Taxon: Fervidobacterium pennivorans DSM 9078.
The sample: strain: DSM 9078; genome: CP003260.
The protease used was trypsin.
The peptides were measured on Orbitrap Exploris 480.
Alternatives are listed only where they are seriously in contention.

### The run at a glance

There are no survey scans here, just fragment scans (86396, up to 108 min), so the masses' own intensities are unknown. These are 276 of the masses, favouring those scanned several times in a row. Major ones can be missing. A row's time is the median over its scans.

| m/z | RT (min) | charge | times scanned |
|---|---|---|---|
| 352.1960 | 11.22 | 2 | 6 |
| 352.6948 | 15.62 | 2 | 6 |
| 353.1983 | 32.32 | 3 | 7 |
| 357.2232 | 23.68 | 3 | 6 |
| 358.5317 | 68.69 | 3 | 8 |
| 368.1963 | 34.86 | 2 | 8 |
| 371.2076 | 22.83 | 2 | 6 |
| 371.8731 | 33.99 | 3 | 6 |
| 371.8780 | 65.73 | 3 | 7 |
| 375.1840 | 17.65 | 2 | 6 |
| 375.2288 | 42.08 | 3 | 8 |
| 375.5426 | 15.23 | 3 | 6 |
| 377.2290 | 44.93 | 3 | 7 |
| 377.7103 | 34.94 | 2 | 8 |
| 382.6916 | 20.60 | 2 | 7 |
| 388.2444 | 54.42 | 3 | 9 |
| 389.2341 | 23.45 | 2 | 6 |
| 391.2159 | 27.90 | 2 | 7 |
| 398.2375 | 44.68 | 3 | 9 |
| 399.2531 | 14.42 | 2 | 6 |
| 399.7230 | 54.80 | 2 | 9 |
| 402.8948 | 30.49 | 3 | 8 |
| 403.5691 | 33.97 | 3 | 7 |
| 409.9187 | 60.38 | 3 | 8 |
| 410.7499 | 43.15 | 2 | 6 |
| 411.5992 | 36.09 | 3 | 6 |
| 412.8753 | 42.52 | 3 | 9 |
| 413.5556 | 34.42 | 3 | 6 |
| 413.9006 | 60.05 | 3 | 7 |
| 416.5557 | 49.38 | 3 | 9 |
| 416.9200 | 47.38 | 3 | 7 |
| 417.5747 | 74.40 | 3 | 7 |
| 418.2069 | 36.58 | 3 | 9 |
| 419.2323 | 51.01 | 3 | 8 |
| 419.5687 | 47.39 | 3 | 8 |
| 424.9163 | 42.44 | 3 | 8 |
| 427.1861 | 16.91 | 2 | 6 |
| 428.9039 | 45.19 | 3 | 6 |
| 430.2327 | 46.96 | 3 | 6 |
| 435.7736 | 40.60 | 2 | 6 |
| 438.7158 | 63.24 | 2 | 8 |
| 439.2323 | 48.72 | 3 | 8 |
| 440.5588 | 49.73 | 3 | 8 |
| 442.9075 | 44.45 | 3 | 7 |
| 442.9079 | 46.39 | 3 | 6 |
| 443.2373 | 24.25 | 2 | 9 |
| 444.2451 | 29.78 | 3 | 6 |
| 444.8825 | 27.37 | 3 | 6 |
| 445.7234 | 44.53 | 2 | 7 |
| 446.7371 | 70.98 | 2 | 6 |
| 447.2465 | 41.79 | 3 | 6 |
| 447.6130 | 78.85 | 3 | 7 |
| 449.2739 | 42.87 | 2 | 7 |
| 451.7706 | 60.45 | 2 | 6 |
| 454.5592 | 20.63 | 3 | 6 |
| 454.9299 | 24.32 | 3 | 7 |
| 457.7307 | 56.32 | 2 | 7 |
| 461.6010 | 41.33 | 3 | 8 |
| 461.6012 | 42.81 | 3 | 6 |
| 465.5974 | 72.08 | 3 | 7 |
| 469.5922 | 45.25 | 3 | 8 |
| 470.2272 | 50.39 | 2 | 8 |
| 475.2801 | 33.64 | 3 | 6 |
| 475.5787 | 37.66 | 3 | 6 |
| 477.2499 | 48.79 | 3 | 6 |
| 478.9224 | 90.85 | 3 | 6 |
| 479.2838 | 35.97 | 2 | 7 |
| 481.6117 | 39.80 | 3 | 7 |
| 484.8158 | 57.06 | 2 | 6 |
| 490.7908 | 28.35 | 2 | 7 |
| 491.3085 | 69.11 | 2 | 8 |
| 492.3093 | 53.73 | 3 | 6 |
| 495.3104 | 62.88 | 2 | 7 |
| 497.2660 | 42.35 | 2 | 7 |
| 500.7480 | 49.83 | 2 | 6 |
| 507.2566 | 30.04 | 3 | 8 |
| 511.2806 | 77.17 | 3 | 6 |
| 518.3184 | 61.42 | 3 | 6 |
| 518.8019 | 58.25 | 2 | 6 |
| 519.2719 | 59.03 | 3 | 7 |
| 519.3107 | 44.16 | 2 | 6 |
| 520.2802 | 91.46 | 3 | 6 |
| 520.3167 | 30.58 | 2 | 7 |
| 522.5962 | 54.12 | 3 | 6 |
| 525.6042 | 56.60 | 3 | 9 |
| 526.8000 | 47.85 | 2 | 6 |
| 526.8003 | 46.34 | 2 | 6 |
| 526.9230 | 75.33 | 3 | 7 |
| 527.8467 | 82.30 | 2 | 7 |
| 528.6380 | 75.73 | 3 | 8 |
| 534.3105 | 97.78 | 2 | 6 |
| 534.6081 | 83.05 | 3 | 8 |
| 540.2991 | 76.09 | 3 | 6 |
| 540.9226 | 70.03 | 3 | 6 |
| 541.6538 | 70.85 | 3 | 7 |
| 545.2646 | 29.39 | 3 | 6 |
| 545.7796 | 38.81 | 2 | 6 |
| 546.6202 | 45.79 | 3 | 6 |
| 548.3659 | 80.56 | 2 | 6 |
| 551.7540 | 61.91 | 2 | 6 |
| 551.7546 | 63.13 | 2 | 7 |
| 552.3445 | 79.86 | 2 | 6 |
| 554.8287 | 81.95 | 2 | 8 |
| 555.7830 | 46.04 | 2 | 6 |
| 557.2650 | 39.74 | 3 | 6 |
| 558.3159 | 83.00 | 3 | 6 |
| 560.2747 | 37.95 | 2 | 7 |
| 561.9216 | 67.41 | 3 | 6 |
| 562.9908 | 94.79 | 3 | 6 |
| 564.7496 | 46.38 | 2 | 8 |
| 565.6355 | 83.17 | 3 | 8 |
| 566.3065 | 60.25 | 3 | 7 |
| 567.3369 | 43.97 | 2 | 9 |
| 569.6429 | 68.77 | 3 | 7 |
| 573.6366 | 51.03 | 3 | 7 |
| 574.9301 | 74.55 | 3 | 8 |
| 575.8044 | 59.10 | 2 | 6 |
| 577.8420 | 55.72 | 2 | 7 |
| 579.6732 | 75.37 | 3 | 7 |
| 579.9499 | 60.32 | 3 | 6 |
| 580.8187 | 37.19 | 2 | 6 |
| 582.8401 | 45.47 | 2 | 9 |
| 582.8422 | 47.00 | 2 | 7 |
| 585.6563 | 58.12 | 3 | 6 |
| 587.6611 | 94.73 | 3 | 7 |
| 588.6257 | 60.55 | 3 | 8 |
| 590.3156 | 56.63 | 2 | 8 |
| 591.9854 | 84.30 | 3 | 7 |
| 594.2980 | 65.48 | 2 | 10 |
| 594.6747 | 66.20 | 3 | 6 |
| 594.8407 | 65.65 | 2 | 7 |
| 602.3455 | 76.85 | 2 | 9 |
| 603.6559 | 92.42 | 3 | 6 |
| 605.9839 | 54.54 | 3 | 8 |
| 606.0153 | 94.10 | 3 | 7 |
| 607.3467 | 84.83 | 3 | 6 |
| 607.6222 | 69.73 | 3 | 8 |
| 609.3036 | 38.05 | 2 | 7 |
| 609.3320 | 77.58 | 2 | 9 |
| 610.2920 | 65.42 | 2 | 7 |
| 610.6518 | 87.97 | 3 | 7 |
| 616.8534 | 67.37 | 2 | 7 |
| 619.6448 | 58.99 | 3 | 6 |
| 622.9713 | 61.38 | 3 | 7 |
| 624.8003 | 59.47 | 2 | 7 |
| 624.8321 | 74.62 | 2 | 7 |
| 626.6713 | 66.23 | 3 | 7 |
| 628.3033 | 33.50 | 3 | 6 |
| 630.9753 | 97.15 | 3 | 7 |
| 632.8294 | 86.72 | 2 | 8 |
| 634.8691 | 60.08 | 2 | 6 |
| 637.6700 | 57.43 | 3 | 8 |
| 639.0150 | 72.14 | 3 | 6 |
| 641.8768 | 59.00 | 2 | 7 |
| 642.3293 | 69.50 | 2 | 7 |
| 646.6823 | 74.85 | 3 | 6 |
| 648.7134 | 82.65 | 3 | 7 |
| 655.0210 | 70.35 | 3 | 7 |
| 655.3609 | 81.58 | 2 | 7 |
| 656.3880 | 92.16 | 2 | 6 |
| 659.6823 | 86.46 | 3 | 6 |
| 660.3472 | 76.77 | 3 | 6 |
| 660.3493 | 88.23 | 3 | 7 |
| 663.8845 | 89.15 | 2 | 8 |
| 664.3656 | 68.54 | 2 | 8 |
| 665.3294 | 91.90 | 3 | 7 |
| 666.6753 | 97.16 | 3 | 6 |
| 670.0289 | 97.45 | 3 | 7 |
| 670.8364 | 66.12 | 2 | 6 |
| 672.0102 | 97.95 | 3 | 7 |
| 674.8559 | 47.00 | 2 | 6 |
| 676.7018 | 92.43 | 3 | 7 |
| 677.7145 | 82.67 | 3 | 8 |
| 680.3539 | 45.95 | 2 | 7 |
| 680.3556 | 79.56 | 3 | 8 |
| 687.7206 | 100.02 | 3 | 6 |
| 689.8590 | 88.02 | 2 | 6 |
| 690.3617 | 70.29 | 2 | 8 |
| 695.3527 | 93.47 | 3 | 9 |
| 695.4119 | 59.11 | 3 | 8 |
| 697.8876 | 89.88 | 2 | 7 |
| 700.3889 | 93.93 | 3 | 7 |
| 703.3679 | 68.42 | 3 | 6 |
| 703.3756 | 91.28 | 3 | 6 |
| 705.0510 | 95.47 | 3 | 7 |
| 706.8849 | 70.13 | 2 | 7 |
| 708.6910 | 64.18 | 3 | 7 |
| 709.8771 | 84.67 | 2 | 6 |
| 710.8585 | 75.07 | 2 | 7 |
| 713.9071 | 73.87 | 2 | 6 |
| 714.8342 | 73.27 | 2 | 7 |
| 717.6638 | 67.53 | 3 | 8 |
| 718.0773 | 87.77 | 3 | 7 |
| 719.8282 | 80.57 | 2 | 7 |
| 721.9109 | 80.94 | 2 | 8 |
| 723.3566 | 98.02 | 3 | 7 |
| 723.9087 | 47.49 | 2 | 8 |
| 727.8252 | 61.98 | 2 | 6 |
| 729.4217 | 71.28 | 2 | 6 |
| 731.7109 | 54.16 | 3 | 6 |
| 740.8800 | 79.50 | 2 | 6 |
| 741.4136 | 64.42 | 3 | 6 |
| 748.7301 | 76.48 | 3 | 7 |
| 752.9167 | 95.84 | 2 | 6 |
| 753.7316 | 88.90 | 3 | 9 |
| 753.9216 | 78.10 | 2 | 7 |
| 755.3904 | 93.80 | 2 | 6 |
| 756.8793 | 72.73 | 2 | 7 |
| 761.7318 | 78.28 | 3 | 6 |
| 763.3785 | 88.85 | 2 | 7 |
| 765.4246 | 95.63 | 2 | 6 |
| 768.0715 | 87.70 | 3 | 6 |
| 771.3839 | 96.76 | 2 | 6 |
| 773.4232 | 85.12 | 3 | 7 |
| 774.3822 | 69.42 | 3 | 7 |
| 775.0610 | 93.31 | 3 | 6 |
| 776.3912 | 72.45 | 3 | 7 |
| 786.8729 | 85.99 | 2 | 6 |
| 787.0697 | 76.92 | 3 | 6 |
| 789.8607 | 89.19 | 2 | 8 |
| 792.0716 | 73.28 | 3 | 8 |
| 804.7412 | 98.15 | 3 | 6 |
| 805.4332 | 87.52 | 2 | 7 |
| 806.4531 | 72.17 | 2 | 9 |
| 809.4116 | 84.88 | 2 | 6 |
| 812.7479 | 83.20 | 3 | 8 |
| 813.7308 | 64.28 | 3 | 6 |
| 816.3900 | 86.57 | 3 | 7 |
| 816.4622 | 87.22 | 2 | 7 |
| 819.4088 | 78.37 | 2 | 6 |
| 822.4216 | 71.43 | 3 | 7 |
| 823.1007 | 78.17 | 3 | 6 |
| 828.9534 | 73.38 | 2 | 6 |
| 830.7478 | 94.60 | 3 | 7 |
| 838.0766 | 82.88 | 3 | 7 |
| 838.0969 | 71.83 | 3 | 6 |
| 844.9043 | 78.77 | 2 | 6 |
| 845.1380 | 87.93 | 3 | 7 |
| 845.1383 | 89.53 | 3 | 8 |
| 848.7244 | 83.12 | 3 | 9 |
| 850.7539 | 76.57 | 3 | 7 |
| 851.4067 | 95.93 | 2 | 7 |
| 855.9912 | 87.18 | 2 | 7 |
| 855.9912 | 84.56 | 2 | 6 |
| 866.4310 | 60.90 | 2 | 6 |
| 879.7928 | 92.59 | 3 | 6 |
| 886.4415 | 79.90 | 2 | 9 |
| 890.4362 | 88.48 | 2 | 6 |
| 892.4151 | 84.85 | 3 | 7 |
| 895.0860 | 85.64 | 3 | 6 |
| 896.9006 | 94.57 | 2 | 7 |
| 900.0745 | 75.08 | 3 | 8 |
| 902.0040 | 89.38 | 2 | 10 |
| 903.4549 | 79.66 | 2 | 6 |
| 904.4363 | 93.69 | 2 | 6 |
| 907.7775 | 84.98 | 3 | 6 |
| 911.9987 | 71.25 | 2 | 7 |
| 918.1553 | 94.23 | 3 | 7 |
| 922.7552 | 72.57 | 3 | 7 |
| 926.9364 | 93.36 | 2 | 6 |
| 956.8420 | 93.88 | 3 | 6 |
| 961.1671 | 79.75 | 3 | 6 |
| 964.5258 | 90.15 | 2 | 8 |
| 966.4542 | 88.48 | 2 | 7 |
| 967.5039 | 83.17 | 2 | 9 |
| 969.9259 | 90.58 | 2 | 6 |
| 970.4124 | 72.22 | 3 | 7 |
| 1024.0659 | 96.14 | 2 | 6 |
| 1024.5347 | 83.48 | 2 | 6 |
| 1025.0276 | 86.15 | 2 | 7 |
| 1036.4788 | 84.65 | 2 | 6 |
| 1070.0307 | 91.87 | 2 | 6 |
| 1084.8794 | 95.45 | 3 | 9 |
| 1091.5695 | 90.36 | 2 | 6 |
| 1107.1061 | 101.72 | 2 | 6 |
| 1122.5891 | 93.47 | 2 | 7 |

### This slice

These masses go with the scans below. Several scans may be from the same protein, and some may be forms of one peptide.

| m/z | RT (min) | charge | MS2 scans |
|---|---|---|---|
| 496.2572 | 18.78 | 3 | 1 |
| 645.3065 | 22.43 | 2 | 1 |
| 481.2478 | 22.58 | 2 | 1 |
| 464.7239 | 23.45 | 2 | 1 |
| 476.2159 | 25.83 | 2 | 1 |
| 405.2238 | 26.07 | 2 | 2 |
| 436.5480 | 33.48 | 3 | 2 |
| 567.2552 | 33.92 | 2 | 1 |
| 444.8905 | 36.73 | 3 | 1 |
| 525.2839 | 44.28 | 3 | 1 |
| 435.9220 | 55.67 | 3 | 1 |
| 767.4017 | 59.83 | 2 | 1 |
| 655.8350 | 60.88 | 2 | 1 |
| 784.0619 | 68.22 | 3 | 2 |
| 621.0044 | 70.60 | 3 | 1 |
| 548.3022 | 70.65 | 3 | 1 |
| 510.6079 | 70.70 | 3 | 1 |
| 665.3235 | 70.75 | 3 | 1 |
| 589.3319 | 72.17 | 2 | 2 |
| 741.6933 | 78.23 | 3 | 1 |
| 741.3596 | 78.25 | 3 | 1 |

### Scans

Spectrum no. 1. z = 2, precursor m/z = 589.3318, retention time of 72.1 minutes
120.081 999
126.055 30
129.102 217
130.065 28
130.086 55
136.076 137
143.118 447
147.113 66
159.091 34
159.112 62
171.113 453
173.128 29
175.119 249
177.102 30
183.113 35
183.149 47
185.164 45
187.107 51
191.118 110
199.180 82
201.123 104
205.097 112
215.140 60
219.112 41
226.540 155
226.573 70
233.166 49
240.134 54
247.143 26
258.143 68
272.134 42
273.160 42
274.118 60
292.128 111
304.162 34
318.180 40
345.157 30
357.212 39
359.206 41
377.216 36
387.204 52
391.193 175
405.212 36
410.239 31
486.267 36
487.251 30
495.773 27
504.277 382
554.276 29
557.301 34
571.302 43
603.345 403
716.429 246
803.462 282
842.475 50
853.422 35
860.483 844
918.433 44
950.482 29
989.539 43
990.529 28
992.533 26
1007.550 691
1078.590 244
Peak annotations:
175.12 → y1 +R
304.16 → y2 +E
391.19 → y3 +S
504.28 → y4 +L
603.35 → y5 +V
716.43 → y6 +L
803.46 → y7 +S
860.48 → y8 +G
1007.55 → y9 +F
1078.59 → y10 +A
171.11 → b2 +VA
318.18 → b3 +F
486.27 → y4-H2O
487.25 → y4-NH3
842.48 → y8-H2O
989.54 → y9-H2O
990.53 → y9-NH3
143.12 → a2
173.13 → int SL-CO
177.10 → int FG-CO
183.11 → int SL-H2O
191.12 → int AF-CO
201.12 → int SL
205.10 → int FG
219.11 → int AF
240.13 → int GSL-H2O
258.14 → int GSL
274.12 → int FGS-H2O
292.13 → int FGS
357.21 → int GSLV
405.21 → int FGSL
120.08 → immonium F
Sequence: VAFGSLVLSER, high, 99%

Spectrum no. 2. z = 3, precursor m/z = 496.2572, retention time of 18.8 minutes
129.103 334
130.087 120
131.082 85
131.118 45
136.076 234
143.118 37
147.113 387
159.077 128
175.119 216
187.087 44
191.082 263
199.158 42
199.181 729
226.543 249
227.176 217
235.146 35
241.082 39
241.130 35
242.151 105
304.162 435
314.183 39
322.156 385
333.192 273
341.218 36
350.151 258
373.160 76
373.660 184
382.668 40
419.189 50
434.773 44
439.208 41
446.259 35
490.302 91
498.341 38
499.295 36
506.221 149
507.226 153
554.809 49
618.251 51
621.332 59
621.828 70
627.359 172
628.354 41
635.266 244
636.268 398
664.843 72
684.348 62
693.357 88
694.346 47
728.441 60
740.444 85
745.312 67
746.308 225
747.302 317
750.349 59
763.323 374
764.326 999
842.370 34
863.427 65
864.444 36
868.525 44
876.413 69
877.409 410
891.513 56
Peak annotations:
175.12 → y1 +R
490.30 → y4 +TIT
627.36 → y5 +H
314.18 → y5^2
740.44 → y6 +I
434.77 → y7^2 +K
499.30 → y8^2 +E
621.33 → y10^2 +DE
664.84 → y11^2 +S
693.36 → y12^2 +G
159.08 → b2 +TG
554.81 → y9-H2O^2
684.35 → y12-H2O^2
131.08 → a2
621.83 → y10^2 isotope
Sequence: TGSDEEKIHTITR, fairly high, 90%
Looks chimeric with: ILQESDER/2 at m/z 495.25, with b2 227.18, y2 304.16, y3 419.19, y4 506.22, y5 635.27, y6 763.32, y7 876.41

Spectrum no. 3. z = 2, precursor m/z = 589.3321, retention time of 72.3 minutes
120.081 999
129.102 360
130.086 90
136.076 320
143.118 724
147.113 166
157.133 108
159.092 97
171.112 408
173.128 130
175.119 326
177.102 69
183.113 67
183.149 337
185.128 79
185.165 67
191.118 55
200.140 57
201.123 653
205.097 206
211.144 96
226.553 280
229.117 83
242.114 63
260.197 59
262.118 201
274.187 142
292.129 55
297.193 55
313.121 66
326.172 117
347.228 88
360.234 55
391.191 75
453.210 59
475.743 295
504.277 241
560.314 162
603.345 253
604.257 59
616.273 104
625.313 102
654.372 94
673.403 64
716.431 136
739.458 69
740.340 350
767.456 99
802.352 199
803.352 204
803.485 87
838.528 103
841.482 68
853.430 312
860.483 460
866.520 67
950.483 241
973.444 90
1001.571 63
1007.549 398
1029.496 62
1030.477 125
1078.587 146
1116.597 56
Same precursor as scan 1 and at about the same time. The peaks in common include that scan's y1, y3, y4, y5, y6, y8, y9 and y10.
Peak annotations:
175.12 → y1 +R
391.19 → y3 +SE
504.28 → y4 +L
603.35 → y5 +V
716.43 → y6 +L
860.48 → y8 +GS
1007.55 → y9 +F
1078.59 → y10 +A
171.11 → b2 +VA
143.12 → a2
292.13 → int FGS
120.08 → immonium F
Sequence: VAFGSLVLSER, high, 99%
Looks chimeric with: FGGIWYYDR/2 at m/z 588.78, with b2 205.10, b3 262.12, y3 453.21, y4 616.27, y5 802.35

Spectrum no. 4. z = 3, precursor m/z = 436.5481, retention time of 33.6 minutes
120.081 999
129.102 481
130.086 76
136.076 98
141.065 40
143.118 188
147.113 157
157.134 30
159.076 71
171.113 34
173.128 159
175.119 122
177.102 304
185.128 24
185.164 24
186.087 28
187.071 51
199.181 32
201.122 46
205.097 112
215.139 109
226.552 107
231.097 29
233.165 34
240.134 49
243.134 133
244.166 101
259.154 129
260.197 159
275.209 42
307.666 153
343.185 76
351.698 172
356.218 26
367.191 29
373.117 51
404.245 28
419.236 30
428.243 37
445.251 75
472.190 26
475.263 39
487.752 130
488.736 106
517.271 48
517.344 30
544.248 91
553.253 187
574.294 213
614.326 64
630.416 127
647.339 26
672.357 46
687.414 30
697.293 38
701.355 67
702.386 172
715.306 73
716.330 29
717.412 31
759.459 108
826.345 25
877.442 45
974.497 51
Peak annotations:
147.11 → y1 +K
260.20 → y2 +I
717.41 → y6
877.44 → y7 +C(cam)
974.50 → y8 +P
487.75 → y8^2
205.10 → b2 +FG
129.10 → y1-H2O
130.09 → y1-NH3
177.10 → a2
373.12 → int PC(cam)D
715.31 → int PC(cam)DVKD
120.08 → immonium F
Sequence: FGEPC(cam)DVKDIK, fairly high, 90%

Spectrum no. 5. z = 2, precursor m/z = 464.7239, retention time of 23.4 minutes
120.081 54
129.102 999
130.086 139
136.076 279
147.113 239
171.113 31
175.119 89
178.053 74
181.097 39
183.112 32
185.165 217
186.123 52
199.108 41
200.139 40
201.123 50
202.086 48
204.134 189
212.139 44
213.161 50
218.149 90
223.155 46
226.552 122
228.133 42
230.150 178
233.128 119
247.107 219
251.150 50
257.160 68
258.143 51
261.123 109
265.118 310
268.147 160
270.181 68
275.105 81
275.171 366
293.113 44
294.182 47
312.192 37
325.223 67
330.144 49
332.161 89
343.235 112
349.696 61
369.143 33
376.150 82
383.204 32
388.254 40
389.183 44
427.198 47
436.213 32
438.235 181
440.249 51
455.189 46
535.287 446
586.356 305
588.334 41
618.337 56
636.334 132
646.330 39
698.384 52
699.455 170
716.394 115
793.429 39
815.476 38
Peak annotations:
147.11 → y1 +K
204.13 → y2 +G
275.17 → y3 +A
438.24 → y4 +Y
535.29 → y5 +P
268.15 → y5^2
636.33 → y6 +T
293.11 → b2 +EY
129.10 → y1-H2O
130.09 → y1-NH3
186.12 → y2-H2O
257.16 → y3-H2O
258.14 → y3-NH3
275.11 → b2-H2O
376.15 → b3-H2O
265.12 → a2
332.16 → int PYA
389.18 → int PYAG
136.08 → immonium Y
Sequence: EYTPYAGK, high, 98%

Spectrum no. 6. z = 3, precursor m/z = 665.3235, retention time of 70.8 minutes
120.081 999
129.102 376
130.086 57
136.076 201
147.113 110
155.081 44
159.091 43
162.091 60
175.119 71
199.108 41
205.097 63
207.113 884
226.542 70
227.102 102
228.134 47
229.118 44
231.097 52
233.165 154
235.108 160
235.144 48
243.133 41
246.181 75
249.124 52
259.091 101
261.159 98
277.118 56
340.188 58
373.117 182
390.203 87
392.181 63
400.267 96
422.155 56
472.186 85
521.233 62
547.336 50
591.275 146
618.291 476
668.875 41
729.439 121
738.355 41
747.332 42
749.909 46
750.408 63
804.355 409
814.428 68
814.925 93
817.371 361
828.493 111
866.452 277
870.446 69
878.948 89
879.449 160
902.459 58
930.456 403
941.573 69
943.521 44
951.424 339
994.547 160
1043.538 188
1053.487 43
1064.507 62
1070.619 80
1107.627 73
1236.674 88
Peak annotations:
147.11 → y1 +K
246.18 → y2 +V
521.23 → y4 +C(cam)D
618.29 → y5 +P
747.33 → y6 +E
804.36 → y7 +G
951.42 → y8 +F
1064.51 → y9 +L
591.28 → b5
817.37 → b7 +PE
930.46 → b8 +L
1043.54 → b9 +L
129.10 → y1-H2O
130.09 → y1-NH3
902.46 → a8
199.11 → int EP-CO
205.10 → int FG
227.10 → int EP
233.17 → int LF-CO
243.13 → int EL
249.12 → int FE-CO
261.16 → int LF
277.12 → int FE
340.19 → int PEL
373.12 → int PC(cam)D
472.19 → int PC(cam)DV
120.08 → immonium F
Sequence: KFEGEPELLFGEPC(cam)DVK, high, 99%

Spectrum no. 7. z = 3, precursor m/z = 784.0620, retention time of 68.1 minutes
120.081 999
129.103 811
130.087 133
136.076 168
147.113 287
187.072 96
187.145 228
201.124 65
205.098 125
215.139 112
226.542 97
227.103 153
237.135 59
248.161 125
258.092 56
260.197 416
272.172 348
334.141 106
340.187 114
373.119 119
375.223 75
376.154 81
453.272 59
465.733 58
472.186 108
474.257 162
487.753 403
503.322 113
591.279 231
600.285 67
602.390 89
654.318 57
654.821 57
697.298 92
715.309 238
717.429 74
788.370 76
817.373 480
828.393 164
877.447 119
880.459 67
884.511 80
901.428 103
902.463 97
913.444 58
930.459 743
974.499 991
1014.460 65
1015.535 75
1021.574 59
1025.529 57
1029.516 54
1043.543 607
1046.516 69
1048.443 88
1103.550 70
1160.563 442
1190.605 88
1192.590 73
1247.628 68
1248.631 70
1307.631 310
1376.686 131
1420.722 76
Against scan 6, this peptide measures about 356.22 Da heavier. Shared peaks include that scan's b5, b7, b8, b9 and y1. Shifted by that mass: scan 6's y2 to 602.39 (y5 here), y4 to 877.45 (y7 here), y5 to 974.50 (y8 here), y6 to 1103.55 (y9 here), y7 to 1160.56 (y10 here).
Peak annotations:
147.11 → y1 +K
260.20 → y2 +I
375.22 → y3 +D
503.32 → y4 +K
602.39 → y5 +V
877.45 → y7 +C(cam)D
974.50 → y8 +P
487.75 → y8^2
1103.55 → y9 +E
1160.56 → y10 +G
1307.63 → y11 +F
654.32 → y11^2
1420.72 → y12 +L
880.46 → y15^2 +PEL
591.28 → b5
817.37 → b7 +PE
930.46 → b8 +L
465.73 → b8^2
1043.54 → b9 +L
1190.61 → b10 +F
1247.63 → b11 +G
1376.69 → b12 +E
129.10 → y1-H2O
130.09 → y1-NH3
1025.53 → b9-H2O
902.46 → a8
187.07 → int EG
205.10 → int FG
227.10 → int EP
258.09 → int PC(cam)
334.14 → int FEG
340.19 → int PEL
373.12 → int PC(cam)D
453.27 → int PELL
472.19 → int PC(cam)DV
600.29 → int PC(cam)DVK
715.31 → int PC(cam)DVKD
120.08 → immonium F
654.82 → y11^2 isotope
1248.63 → b11 isotope
Sequence: KFEGEPELLFGEPC(cam)DVKDIK, high, 99%

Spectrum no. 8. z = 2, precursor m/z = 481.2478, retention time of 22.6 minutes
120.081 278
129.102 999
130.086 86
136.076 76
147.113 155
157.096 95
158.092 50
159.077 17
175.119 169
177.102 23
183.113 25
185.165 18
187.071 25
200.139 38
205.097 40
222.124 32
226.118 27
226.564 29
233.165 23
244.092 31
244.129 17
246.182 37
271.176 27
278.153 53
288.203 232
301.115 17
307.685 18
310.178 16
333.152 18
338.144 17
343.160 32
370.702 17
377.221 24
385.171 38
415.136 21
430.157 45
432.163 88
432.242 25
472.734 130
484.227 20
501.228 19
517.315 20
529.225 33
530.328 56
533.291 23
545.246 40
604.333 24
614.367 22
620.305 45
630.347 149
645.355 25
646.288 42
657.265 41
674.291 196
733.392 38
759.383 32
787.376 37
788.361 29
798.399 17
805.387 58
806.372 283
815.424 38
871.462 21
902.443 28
Peak annotations:
175.12 → y1 +R
288.20 → y2 +L
530.33 → y4 +IE
645.36 → y5 +D
805.39 → y6 +C(cam)
432.16 → b3 +RC(cam)D
545.25 → b4 +I
674.29 → b5 +E
787.38 → b6 +L
158.09 → y1-NH3
271.18 → y2-NH3
788.36 → y6-NH3
415.14 → b3-NH3
657.27 → b5-NH3
759.38 → a6
472.73 → precursor-NH3^2
Sequence: RC(cam)DIELR, high, 99%

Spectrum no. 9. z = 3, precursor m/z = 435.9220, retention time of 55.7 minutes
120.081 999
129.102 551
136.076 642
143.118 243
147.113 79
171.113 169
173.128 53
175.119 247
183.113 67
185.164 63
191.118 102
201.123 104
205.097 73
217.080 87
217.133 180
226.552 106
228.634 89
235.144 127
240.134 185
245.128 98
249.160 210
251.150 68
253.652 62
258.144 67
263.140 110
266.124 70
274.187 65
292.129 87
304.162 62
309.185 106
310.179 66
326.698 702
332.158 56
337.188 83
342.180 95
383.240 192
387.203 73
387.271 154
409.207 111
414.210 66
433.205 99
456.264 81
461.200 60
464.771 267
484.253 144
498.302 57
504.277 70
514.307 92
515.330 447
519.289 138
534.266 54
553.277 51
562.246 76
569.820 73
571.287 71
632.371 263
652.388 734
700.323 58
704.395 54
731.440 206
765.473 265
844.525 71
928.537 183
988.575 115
Compared with scan 3, the neutral mass is about 128.09 Da heavier. Shared peaks include scan 3's b2. Shifted by that mass: that scan's y3 to 519.29 (y4 here), y4 to 632.37 (y5 here), y5 to 731.44 (y6 here), y6 to 844.53 (y7 here), y8 to 988.58 (y9 here).
Peak annotations:
147.11 → y1 +K
519.29 → y4 +SER
632.37 → y5 +L
731.44 → y6 +V
844.53 → y7 +L
988.58 → y9 +GS
171.11 → b2 +VA
129.10 → y1-H2O
143.12 → a2
240.13 → int GSL-H2O
258.14 → int GSL
292.13 → int FGS
120.08 → immonium F
Sequence: VAFGSLVLSERK, high, 99%

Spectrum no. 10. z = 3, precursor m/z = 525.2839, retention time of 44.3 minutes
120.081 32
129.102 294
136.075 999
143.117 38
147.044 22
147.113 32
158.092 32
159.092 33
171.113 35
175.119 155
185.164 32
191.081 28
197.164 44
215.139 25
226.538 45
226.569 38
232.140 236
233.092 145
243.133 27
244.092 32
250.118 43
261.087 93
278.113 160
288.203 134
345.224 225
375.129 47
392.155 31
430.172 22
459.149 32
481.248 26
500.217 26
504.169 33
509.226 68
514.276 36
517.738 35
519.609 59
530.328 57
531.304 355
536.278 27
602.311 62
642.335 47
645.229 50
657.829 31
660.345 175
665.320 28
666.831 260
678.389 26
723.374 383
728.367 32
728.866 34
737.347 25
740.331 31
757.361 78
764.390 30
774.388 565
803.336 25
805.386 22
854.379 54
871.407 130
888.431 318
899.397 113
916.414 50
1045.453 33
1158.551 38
Relative to scan 8, this peptide measures about 612.35 Da heavier. Recurring here: that scan's y1, y2, y4 and y6.
Peak annotations:
175.12 → y1 +R
288.20 → y2 +L
530.33 → y4 +IE
805.39 → y6 +C(cam)D
481.25 → y7^2 +R
602.31 → y9^2 +LE
666.83 → y10^2 +E
723.37 → y11^2 +L
158.09 → y1-NH3
657.83 → y10-H2O^2
519.61 → precursor-NH3^3
Sequence: KLELERC(cam)DIELR, high, 99%
Looks chimeric with: YNNEWLGR/2 at m/z 526.25, with y2 232.14, b2 278.11, y3 345.22, b3 392.16, y4 531.30, y5 660.35, y6 774.39, y7 888.43

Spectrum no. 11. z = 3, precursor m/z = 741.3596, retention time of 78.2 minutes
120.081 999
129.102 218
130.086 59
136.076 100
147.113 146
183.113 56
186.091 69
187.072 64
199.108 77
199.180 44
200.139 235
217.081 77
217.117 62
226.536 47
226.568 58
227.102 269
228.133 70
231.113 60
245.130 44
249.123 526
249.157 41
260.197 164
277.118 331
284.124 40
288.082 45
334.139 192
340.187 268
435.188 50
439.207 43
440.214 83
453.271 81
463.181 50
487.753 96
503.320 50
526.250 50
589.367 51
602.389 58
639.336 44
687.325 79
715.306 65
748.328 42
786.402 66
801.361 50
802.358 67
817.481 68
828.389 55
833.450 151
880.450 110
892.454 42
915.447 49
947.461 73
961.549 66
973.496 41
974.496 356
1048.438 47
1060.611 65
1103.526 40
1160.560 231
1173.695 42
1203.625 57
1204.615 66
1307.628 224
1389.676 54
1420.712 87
Compared with scan 7, the neutral mass is about 128.11 Da lighter. The peaks in common include scan 7's y4, y5, y8, y8^2, y10, y11, y12 and y15^2. Moved by the same mass: scan 7's b5 to 463.18 (b4 here), b8 to 802.36 (b7 here), b9 to 915.45 (b8 here).
Peak annotations:
147.11 → y1 +K
260.20 → y2 +I
503.32 → y4 +KD
602.39 → y5 +V
974.50 → y8 +PC(cam)D
487.75 → y8^2
1160.56 → y10 +GE
1307.63 → y11 +F
1420.71 → y12 +L
880.45 → y15^2 +PEL
277.12 → b2 +FE
334.14 → b3 +G
463.18 → b4 +E
802.36 → b7 +PEL
915.45 → b8 +L
129.10 → y1-H2O
130.09 → y1-NH3
249.12 → a2
435.19 → a4
187.07 → int EG
199.11 → int EP-CO
227.10 → int EP
284.12 → int GEP
340.19 → int PEL
453.27 → int PELL
715.31 → int PC(cam)DVKD
120.08 → immonium F
Sequence: FEGEPELLFGEPC(cam)DVKDIK, high, 99%

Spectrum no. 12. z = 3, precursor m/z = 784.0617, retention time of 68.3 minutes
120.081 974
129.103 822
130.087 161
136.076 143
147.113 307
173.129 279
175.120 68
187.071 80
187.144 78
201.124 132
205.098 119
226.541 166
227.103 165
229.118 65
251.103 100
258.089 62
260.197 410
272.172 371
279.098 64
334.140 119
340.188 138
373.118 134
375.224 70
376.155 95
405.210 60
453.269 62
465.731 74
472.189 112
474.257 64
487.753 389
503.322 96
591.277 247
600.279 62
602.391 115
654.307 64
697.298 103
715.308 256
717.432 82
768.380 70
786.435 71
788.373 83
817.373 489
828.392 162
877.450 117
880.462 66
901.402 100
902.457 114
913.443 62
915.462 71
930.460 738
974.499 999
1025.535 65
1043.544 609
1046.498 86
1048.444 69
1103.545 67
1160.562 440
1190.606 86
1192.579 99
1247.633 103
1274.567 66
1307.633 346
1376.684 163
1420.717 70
The same precursor as scan 7 and at about the same time. The peaks in common include scan 7's y7, y8, y8^2, y9, y10, y11, y12 and y15^2.
Peak annotations:
147.11 → y1 +K
260.20 → y2 +I
375.22 → y3 +D
503.32 → y4 +K
602.39 → y5 +V
877.45 → y7 +C(cam)D
974.50 → y8 +P
487.75 → y8^2
1103.55 → y9 +E
1160.56 → y10 +G
1307.63 → y11 +F
1420.72 → y12 +L
880.46 → y15^2 +PEL
405.21 → b3 +KFE
591.28 → b5 +GE
817.37 → b7 +PE
930.46 → b8 +L
465.73 → b8^2
1043.54 → b9 +L
1190.61 → b10 +F
1247.63 → b11 +G
1376.68 → b12 +E
129.10 → y1-H2O
130.09 → y1-NH3
913.44 → b8-NH3
1025.54 → b9-H2O
902.46 → a8
187.07 → int EG
201.12 → int DI-CO
205.10 → int FG
227.10 → int EP
229.12 → int DI
258.09 → int PC(cam)
334.14 → int FEG
340.19 → int PEL
373.12 → int PC(cam)D
453.27 → int PELL
472.19 → int PC(cam)DV
600.28 → int PC(cam)DVK
715.31 → int PC(cam)DVKD
120.08 → immonium F
Sequence: KFEGEPELLFGEPC(cam)DVKDIK, high, 99%

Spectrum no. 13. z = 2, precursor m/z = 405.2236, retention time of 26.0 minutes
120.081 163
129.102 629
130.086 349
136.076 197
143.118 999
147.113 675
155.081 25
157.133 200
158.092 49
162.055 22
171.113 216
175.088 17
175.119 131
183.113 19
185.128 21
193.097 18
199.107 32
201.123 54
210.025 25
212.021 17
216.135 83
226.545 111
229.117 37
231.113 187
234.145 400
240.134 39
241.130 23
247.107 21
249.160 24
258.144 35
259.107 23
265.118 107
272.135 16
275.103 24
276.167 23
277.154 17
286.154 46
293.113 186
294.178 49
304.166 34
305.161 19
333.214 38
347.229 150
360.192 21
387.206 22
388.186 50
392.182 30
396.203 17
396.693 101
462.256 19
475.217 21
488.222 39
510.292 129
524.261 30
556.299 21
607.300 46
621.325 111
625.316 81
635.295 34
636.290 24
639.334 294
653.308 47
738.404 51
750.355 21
Peak annotations:
147.11 → y1 +K
234.15 → y2 +S
347.23 → y3 +L
510.29 → y4 +Y
639.33 → y5 +E
738.40 → y6 +V
171.11 → b2 +AV
129.10 → y1-H2O
130.09 → y1-NH3
216.14 → y2-H2O
621.33 → y5-H2O
143.12 → a2
183.11 → int LS-H2O
201.12 → int LS
229.12 → int VE
249.16 → int YL-CO
265.12 → int EY-CO
275.10 → int EY-H2O
277.15 → int YL
293.11 → int EY
392.18 → int VEY
136.08 → immonium Y
Sequence: AVEYLSK, high, 99%

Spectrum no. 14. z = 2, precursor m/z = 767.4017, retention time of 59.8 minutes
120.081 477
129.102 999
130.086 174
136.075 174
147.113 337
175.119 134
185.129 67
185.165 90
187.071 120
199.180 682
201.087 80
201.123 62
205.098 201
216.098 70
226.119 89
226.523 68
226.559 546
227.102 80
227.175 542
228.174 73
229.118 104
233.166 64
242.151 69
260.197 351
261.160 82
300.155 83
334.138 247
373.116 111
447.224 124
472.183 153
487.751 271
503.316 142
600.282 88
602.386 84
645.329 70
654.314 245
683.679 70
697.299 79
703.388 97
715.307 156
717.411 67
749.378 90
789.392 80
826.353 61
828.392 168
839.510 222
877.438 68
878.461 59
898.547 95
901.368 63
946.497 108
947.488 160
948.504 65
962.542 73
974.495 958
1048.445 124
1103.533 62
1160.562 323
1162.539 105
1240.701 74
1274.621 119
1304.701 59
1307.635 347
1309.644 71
Relative to scan 4, the neutral mass is about 226.17 Da heavier. Shared peaks include that scan's y1, y2, y6, y7, y8 and y8^2.
Peak annotations:
147.11 → y1 +K
260.20 → y2 +I
503.32 → y4 +KD
602.39 → y5 +V
717.41 → y6 +D
877.44 → y7 +C(cam)
974.50 → y8 +P
487.75 → y8^2
1103.53 → y9 +E
1160.56 → y10 +G
1307.64 → y11 +F
654.31 → y11^2
227.18 → b2 +LL
1274.62 → b11
129.10 → y1-H2O
130.09 → y1-NH3
199.18 → a2
187.07 → int GE
201.12 → int DI-CO
205.10 → int FG
227.10 → int EP
229.12 → int DI
233.17 → int LF-CO
261.16 → int LF
334.14 → int FGE
373.12 → int PC(cam)D
447.22 → int LFGE
472.18 → int PC(cam)DV
600.28 → int PC(cam)DVK
715.31 → int PC(cam)DVKD
120.08 → immonium F
Sequence: LLFGEPC(cam)DVKDIK, high, 99%

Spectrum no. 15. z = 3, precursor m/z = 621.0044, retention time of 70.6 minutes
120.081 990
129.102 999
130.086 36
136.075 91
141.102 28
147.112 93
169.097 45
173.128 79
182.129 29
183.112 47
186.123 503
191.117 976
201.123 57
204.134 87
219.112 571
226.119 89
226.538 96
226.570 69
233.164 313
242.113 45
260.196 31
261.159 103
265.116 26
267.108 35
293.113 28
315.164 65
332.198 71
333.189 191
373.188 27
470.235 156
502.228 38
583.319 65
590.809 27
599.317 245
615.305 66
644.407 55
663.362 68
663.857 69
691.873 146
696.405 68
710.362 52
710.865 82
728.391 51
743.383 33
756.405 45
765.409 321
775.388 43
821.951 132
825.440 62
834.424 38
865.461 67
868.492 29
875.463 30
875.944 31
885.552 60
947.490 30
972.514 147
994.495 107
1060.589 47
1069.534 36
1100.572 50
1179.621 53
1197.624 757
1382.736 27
Peak annotations:
147.11 → y1 +K
204.13 → y2 +G
470.24 → y4 +HE
583.32 → y5 +L
696.41 → y6 +L
825.44 → y7 +E
972.51 → y8 +F
1100.57 → y9 +Q
1197.62 → y10 +P
599.32 → y10^2
663.36 → y11^2 +K
1382.74 → y12 +G
691.87 → y12^2
765.41 → y13^2 +F
821.95 → y14^2 +I
219.11 → b2 +AF
332.20 → b3 +I
129.10 → y1-H2O
130.09 → y1-NH3
186.12 → y2-H2O
315.16 → y3-H2O
1179.62 → y10-H2O
756.41 → b13-NH3^2
191.12 → a2
226.12 → int PQ
233.16 → int FI-CO
261.16 → int FI
267.11 → int HE
333.19 → int FGK
373.19 → int PQF
502.23 → int PQFE
120.08 → immonium F
663.86 → y11^2 isotope
Sequence: AFIFGKPQFELLHEGK, high, 99%

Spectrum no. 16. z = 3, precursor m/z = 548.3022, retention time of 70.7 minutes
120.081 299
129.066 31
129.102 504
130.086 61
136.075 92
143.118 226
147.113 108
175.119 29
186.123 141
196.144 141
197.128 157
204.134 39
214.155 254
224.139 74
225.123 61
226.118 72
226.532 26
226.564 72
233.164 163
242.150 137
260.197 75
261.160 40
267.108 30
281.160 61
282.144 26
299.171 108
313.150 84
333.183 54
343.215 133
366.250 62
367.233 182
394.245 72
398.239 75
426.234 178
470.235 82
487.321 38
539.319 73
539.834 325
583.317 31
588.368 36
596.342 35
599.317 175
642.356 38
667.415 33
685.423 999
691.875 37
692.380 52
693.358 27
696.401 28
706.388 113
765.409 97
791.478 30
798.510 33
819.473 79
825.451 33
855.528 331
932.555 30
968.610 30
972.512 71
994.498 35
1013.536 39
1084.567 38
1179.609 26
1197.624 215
Relative to scan 15, this peptide measures about 218.11 Da lighter. Recurring here: scan 15's y5, y6, y7, y8, y10, y10^2, y12^2 and y13^2.
Peak annotations:
147.11 → y1 +K
204.13 → y2 +G
470.24 → y4 +HE
583.32 → y5 +L
696.40 → y6 +L
825.45 → y7 +E
972.51 → y8 +F
1197.62 → y10 +PQ
599.32 → y10^2
691.88 → y12^2 +GK
765.41 → y13^2 +F
261.16 → b2 +IF
129.10 → y1-H2O
130.09 → y1-NH3
186.12 → y2-H2O
1179.61 → y10-H2O
233.16 → a2
120.08 → immonium F
692.38 → y12^2 isotope
Sequence: IFGKPQFELLHEGK, high, 99%

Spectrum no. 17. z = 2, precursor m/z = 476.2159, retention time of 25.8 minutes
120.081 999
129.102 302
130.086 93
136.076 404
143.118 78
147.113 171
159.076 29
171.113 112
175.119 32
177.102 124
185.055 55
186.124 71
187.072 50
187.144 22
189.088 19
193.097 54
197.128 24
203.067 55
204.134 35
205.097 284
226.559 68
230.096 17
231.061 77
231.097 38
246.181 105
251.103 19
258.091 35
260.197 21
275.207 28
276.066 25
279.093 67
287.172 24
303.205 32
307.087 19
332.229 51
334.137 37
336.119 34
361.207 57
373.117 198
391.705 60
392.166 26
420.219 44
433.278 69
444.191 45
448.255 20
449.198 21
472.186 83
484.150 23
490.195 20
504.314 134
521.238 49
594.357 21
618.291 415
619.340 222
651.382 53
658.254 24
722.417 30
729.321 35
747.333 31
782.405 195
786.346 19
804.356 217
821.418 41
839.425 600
Compared with scan 4, the neutral mass is about 356.21 Da lighter. Recurring here: that scan's b2 and y1. Moved by the same mass: scan 4's y6 to 361.21 (y3 here), y7 to 521.24 (y4 here), y8 to 618.29 (y5 here).
Peak annotations:
147.11 → y1 +K
246.18 → y2 +V
361.21 → y3 +D
521.24 → y4 +C(cam)
618.29 → y5 +P
747.33 → y6 +E
804.36 → y7 +G
205.10 → b2 +FG
334.14 → b3 +E
129.10 → y1-H2O
130.09 → y1-NH3
729.32 → y6-H2O
786.35 → y7-H2O
177.10 → a2
159.08 → int GE-CO
187.07 → int GE
230.10 → int PC(cam)-CO
258.09 → int PC(cam)
276.07 → int C(cam)D
373.12 → int PC(cam)D
472.19 → int PC(cam)DV
120.08 → immonium F
Sequence: FGEPC(cam)DVK, high, 99%

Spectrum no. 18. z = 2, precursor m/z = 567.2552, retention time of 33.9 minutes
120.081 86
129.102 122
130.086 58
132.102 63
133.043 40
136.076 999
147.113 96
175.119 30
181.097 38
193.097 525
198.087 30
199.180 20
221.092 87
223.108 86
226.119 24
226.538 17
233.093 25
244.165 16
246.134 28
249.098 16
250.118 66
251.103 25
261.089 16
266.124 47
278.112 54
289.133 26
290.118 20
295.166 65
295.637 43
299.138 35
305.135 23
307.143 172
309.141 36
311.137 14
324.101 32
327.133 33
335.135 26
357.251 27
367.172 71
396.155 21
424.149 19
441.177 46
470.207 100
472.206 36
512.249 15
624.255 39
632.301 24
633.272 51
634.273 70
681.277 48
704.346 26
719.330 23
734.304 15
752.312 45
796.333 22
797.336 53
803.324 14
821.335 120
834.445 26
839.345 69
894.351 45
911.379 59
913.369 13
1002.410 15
Peak annotations:
132.10 → y1 +L
295.17 → y2 +Y
266.12 → b2 +HQ
367.17 → b3 +T
624.26 → b5 +PC(cam)
681.28 → b6 +G
752.31 → b7 +A
839.35 → b8 +S
1002.41 → b9 +Y
249.10 → b2-NH3
734.30 → b7-H2O
821.34 → b8-H2O
133.04 → immonium C(cam)
136.08 → immonium Y
Sequence: HQTPC(cam)GASYL, high, 99%

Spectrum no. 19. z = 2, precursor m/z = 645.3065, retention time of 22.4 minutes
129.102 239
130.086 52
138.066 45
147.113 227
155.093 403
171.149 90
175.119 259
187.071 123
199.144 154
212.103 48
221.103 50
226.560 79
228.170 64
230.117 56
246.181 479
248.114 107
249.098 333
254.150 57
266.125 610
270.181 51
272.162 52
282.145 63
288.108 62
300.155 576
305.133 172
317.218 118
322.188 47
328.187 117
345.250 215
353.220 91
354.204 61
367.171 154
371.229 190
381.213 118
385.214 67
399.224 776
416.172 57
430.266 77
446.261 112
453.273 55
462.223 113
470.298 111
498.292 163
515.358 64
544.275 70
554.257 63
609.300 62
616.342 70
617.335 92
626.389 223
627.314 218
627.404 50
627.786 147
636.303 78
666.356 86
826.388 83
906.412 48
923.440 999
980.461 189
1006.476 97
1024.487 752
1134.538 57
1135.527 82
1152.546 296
Peak annotations:
175.12 → y1 +R
666.36 → y6
826.39 → y7 +C(cam)
923.44 → y8 +P
462.22 → y8^2
1024.49 → y9 +T
1152.55 → y10 +Q
266.13 → b2 +HQ
367.17 → b3 +T
906.41 → y8-NH3
1006.48 → y9-H2O
1134.54 → y10-H2O
1135.53 → y10-NH3
248.11 → b2-H2O
249.10 → b2-NH3
636.30 → precursor-H2O^2
Sequence: HQTPC(cam)GASYLR, high, 99%

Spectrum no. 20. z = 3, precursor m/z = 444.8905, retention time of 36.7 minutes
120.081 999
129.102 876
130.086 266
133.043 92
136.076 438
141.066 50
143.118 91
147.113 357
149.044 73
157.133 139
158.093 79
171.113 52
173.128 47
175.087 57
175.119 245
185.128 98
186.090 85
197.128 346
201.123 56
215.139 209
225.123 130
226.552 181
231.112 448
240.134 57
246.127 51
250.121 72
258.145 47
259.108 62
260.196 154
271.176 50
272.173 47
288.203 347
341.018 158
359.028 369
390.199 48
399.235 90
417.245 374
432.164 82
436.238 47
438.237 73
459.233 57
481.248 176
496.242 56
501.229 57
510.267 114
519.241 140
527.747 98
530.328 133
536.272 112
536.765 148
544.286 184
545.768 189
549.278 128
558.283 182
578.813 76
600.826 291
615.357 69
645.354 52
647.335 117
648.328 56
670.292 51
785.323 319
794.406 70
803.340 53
Relative to scan 10, the neutral mass is about 241.18 Da lighter. Recurring here: scan 10's y1, y2, y4 and y7^2.
Peak annotations:
175.12 → y1 +R
288.20 → y2 +L
417.25 → y3 +E
530.33 → y4 +I
645.35 → y5 +D
481.25 → y7^2 +RC(cam)
545.77 → y8^2 +E
803.34 → b6
158.09 → y1-NH3
271.18 → y2-NH3
399.24 → y3-H2O
536.77 → y8-H2O^2
225.12 → b2-H2O
510.27 → b4-H2O
670.29 → b5-H2O
785.32 → b6-H2O
215.14 → a2
432.16 → int RC(cam)D
133.04 → immonium C(cam)
Sequence: ELERC(cam)DIELR, high, 99%

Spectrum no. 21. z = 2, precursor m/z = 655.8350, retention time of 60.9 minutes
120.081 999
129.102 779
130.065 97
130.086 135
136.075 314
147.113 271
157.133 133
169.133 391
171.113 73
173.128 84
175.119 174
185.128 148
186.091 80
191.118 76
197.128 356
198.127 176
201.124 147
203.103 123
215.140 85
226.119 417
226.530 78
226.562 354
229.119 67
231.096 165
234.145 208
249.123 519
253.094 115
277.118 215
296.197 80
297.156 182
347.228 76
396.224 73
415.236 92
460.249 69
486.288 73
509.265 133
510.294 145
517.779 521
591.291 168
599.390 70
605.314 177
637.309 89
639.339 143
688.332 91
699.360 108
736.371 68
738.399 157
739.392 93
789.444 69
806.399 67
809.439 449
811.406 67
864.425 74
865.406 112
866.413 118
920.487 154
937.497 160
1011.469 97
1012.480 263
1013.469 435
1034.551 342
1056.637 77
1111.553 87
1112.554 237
Relative to scan 13, this peptide measures about 501.22 Da heavier. Shared peaks include scan 13's y1, y2, y3, y4, y5 and y6.
Peak annotations:
147.11 → y1 +K
234.15 → y2 +S
347.23 → y3 +L
510.29 → y4 +Y
639.34 → y5 +E
738.40 → y6 +V
809.44 → y7 +A
937.50 → y8 +Q
1034.55 → y9 +P
517.78 → y9^2
277.12 → b2 +FE
129.10 → y1-H2O
130.09 → y1-NH3
460.25 → y8-H2O^2
509.27 → y9-NH3^2
249.12 → a2
171.11 → int AV
173.13 → int LS-CO
201.12 → int LS
226.12 → int PQ
229.12 → int VE
297.16 → int PQA
396.22 → int PQAV
688.33 → int PQAVEY
120.08 → immonium F
136.08 → immonium Y
Sequence: FEPQAVEYLSK, high, 99%

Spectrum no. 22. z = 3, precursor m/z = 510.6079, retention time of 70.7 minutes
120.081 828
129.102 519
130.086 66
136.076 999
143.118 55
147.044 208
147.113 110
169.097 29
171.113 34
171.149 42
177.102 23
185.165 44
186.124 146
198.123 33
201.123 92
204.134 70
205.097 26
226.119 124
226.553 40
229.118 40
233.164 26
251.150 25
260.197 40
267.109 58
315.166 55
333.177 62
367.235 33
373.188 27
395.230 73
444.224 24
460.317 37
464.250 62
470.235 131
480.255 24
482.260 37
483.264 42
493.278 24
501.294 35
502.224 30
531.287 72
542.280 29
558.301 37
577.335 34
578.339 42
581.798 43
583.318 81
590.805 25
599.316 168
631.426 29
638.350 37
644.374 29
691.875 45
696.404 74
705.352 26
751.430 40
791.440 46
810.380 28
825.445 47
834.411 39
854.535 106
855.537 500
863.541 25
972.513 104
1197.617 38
Compared with scan 16, this peptide measures about 113.08 Da lighter. Shared peaks include that scan's y2, y4, y5, y6, y7, y8, y10 and y12^2.
Peak annotations:
147.11 → y1 +K
204.13 → y2 +G
333.18 → y3 +E
470.24 → y4 +H
583.32 → y5 +L
696.40 → y6 +L
825.45 → y7 +E
972.51 → y8 +F
1197.62 → y10 +PQ
691.88 → y12^2 +GK
205.10 → b2 +FG
558.30 → b5 +KPQ
834.41 → b7 +FE
129.10 → y1-H2O
130.09 → y1-NH3
186.12 → y2-H2O
315.17 → y3-H2O
542.28 → y9-NH3^2
590.81 → b10-NH3^2
177.10 → a2
373.19 → int PQF
493.28 → int ELLH
120.08 → immonium F
Sequence: FGKPQFELLHEGK, high, 99%

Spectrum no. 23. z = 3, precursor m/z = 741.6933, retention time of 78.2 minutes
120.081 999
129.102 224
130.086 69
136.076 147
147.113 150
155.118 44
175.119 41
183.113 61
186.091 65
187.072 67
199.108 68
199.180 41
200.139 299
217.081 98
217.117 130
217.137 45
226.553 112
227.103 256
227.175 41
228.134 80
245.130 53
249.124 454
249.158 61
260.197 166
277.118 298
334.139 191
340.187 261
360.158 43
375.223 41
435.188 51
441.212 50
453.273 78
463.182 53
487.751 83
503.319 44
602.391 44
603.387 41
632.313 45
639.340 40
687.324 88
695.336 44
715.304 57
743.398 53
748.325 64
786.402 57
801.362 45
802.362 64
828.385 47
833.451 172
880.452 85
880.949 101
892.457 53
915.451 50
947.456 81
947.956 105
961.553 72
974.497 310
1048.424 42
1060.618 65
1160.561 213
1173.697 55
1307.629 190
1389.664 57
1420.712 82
Peak annotations:
147.11 → y1 +K
260.20 → y2 +I
375.22 → y3 +D
503.32 → y4 +K
602.39 → y5 +V
974.50 → y8 +PC(cam)D
487.75 → y8^2
1160.56 → y10 +GE
1307.63 → y11 +F
1420.71 → y12 +L
880.45 → y15^2 +PEL
277.12 → b2 +FE
334.14 → b3 +G
463.18 → b4 +E
802.36 → b7 +PEL
915.45 → b8 +L
129.10 → y1-H2O
130.09 → y1-NH3
249.12 → a2
435.19 → a4
187.07 → int EG
199.11 → int EP-CO
199.18 → int LL-CO
227.10 → int EP
227.18 → int LL
340.19 → int PEL
453.27 → int PELL
715.30 → int PC(cam)DVKD
120.08 → immonium F
880.95 → y15^2 isotope
Sequence: FEGEPELLFGEPC(cam)DVKDIK isolated at M+1, high, 99%

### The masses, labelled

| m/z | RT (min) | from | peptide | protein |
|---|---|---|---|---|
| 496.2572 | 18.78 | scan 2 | TGSDEEKIHTITR | AICAR transformylase/IMP cyclohydrolase PurH (H9UES2) |
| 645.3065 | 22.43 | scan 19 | HQTPC(cam)GASYLR | AICAR transformylase/IMP cyclohydrolase PurH (H9UES2) |
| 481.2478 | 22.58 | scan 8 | RC(cam)DIELR | AICAR transformylase/IMP cyclohydrolase PurH (H9UES2) |
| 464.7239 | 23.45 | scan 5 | EYTPYAGK | AICAR transformylase/IMP cyclohydrolase PurH (H9UES2) |
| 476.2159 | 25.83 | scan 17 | FGEPC(cam)DVK | AICAR transformylase/IMP cyclohydrolase PurH (H9UES2) |
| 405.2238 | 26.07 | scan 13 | AVEYLSK | AICAR transformylase/IMP cyclohydrolase PurH (H9UES2) |
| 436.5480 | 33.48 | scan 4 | FGEPC(cam)DVKDIK | AICAR transformylase/IMP cyclohydrolase PurH (H9UES2) |
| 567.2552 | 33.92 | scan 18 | HQTPC(cam)GASYL | AICAR transformylase/IMP cyclohydrolase PurH (H9UES2) |
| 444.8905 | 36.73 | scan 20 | ELERC(cam)DIELR | AICAR transformylase/IMP cyclohydrolase PurH (H9UES2) |
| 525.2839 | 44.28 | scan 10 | KLELERC(cam)DIELR | AICAR transformylase/IMP cyclohydrolase PurH (H9UES2) |
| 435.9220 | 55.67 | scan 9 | VAFGSLVLSERK | AICAR transformylase/IMP cyclohydrolase PurH (H9UES2) |
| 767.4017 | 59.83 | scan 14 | LLFGEPC(cam)DVKDIK | AICAR transformylase/IMP cyclohydrolase PurH (H9UES2) |
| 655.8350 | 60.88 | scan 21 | FEPQAVEYLSK | AICAR transformylase/IMP cyclohydrolase PurH (H9UES2) |
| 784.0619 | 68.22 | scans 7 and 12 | KFEGEPELLFGEPC(cam)DVKDIK | AICAR transformylase/IMP cyclohydrolase PurH (H9UES2) |
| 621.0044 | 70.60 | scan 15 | AFIFGKPQFELLHEGK | AICAR transformylase/IMP cyclohydrolase PurH (H9UES2) |
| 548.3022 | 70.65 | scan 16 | IFGKPQFELLHEGK | AICAR transformylase/IMP cyclohydrolase PurH (H9UES2) |
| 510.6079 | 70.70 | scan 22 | FGKPQFELLHEGK | AICAR transformylase/IMP cyclohydrolase PurH (H9UES2) |
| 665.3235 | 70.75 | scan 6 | KFEGEPELLFGEPC(cam)DVK | AICAR transformylase/IMP cyclohydrolase PurH (H9UES2) |
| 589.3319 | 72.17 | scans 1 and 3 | VAFGSLVLSER | AICAR transformylase/IMP cyclohydrolase PurH (H9UES2) |
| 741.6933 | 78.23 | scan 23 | FEGEPELLFGEPC(cam)DVKDIK isolated at M+1 | AICAR transformylase/IMP cyclohydrolase PurH (H9UES2) |
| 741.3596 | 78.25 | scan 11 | FEGEPELLFGEPC(cam)DVKDIK | AICAR transformylase/IMP cyclohydrolase PurH (H9UES2) |

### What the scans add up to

- Scans 1, 2, 3, 4, 5, 6, 7, 8, 9, 10, 11, 12, 13, 14, 15, 16, 17, 18, 19, 20, 21, 22 and 23: 20 peptides of AICAR transformylase/IMP cyclohydrolase PurH (Ferpe_1967, H9UES2). These scans cover residues 11-22, 31-46, 78-101, 141-151 and 161-199 of its 307 residues.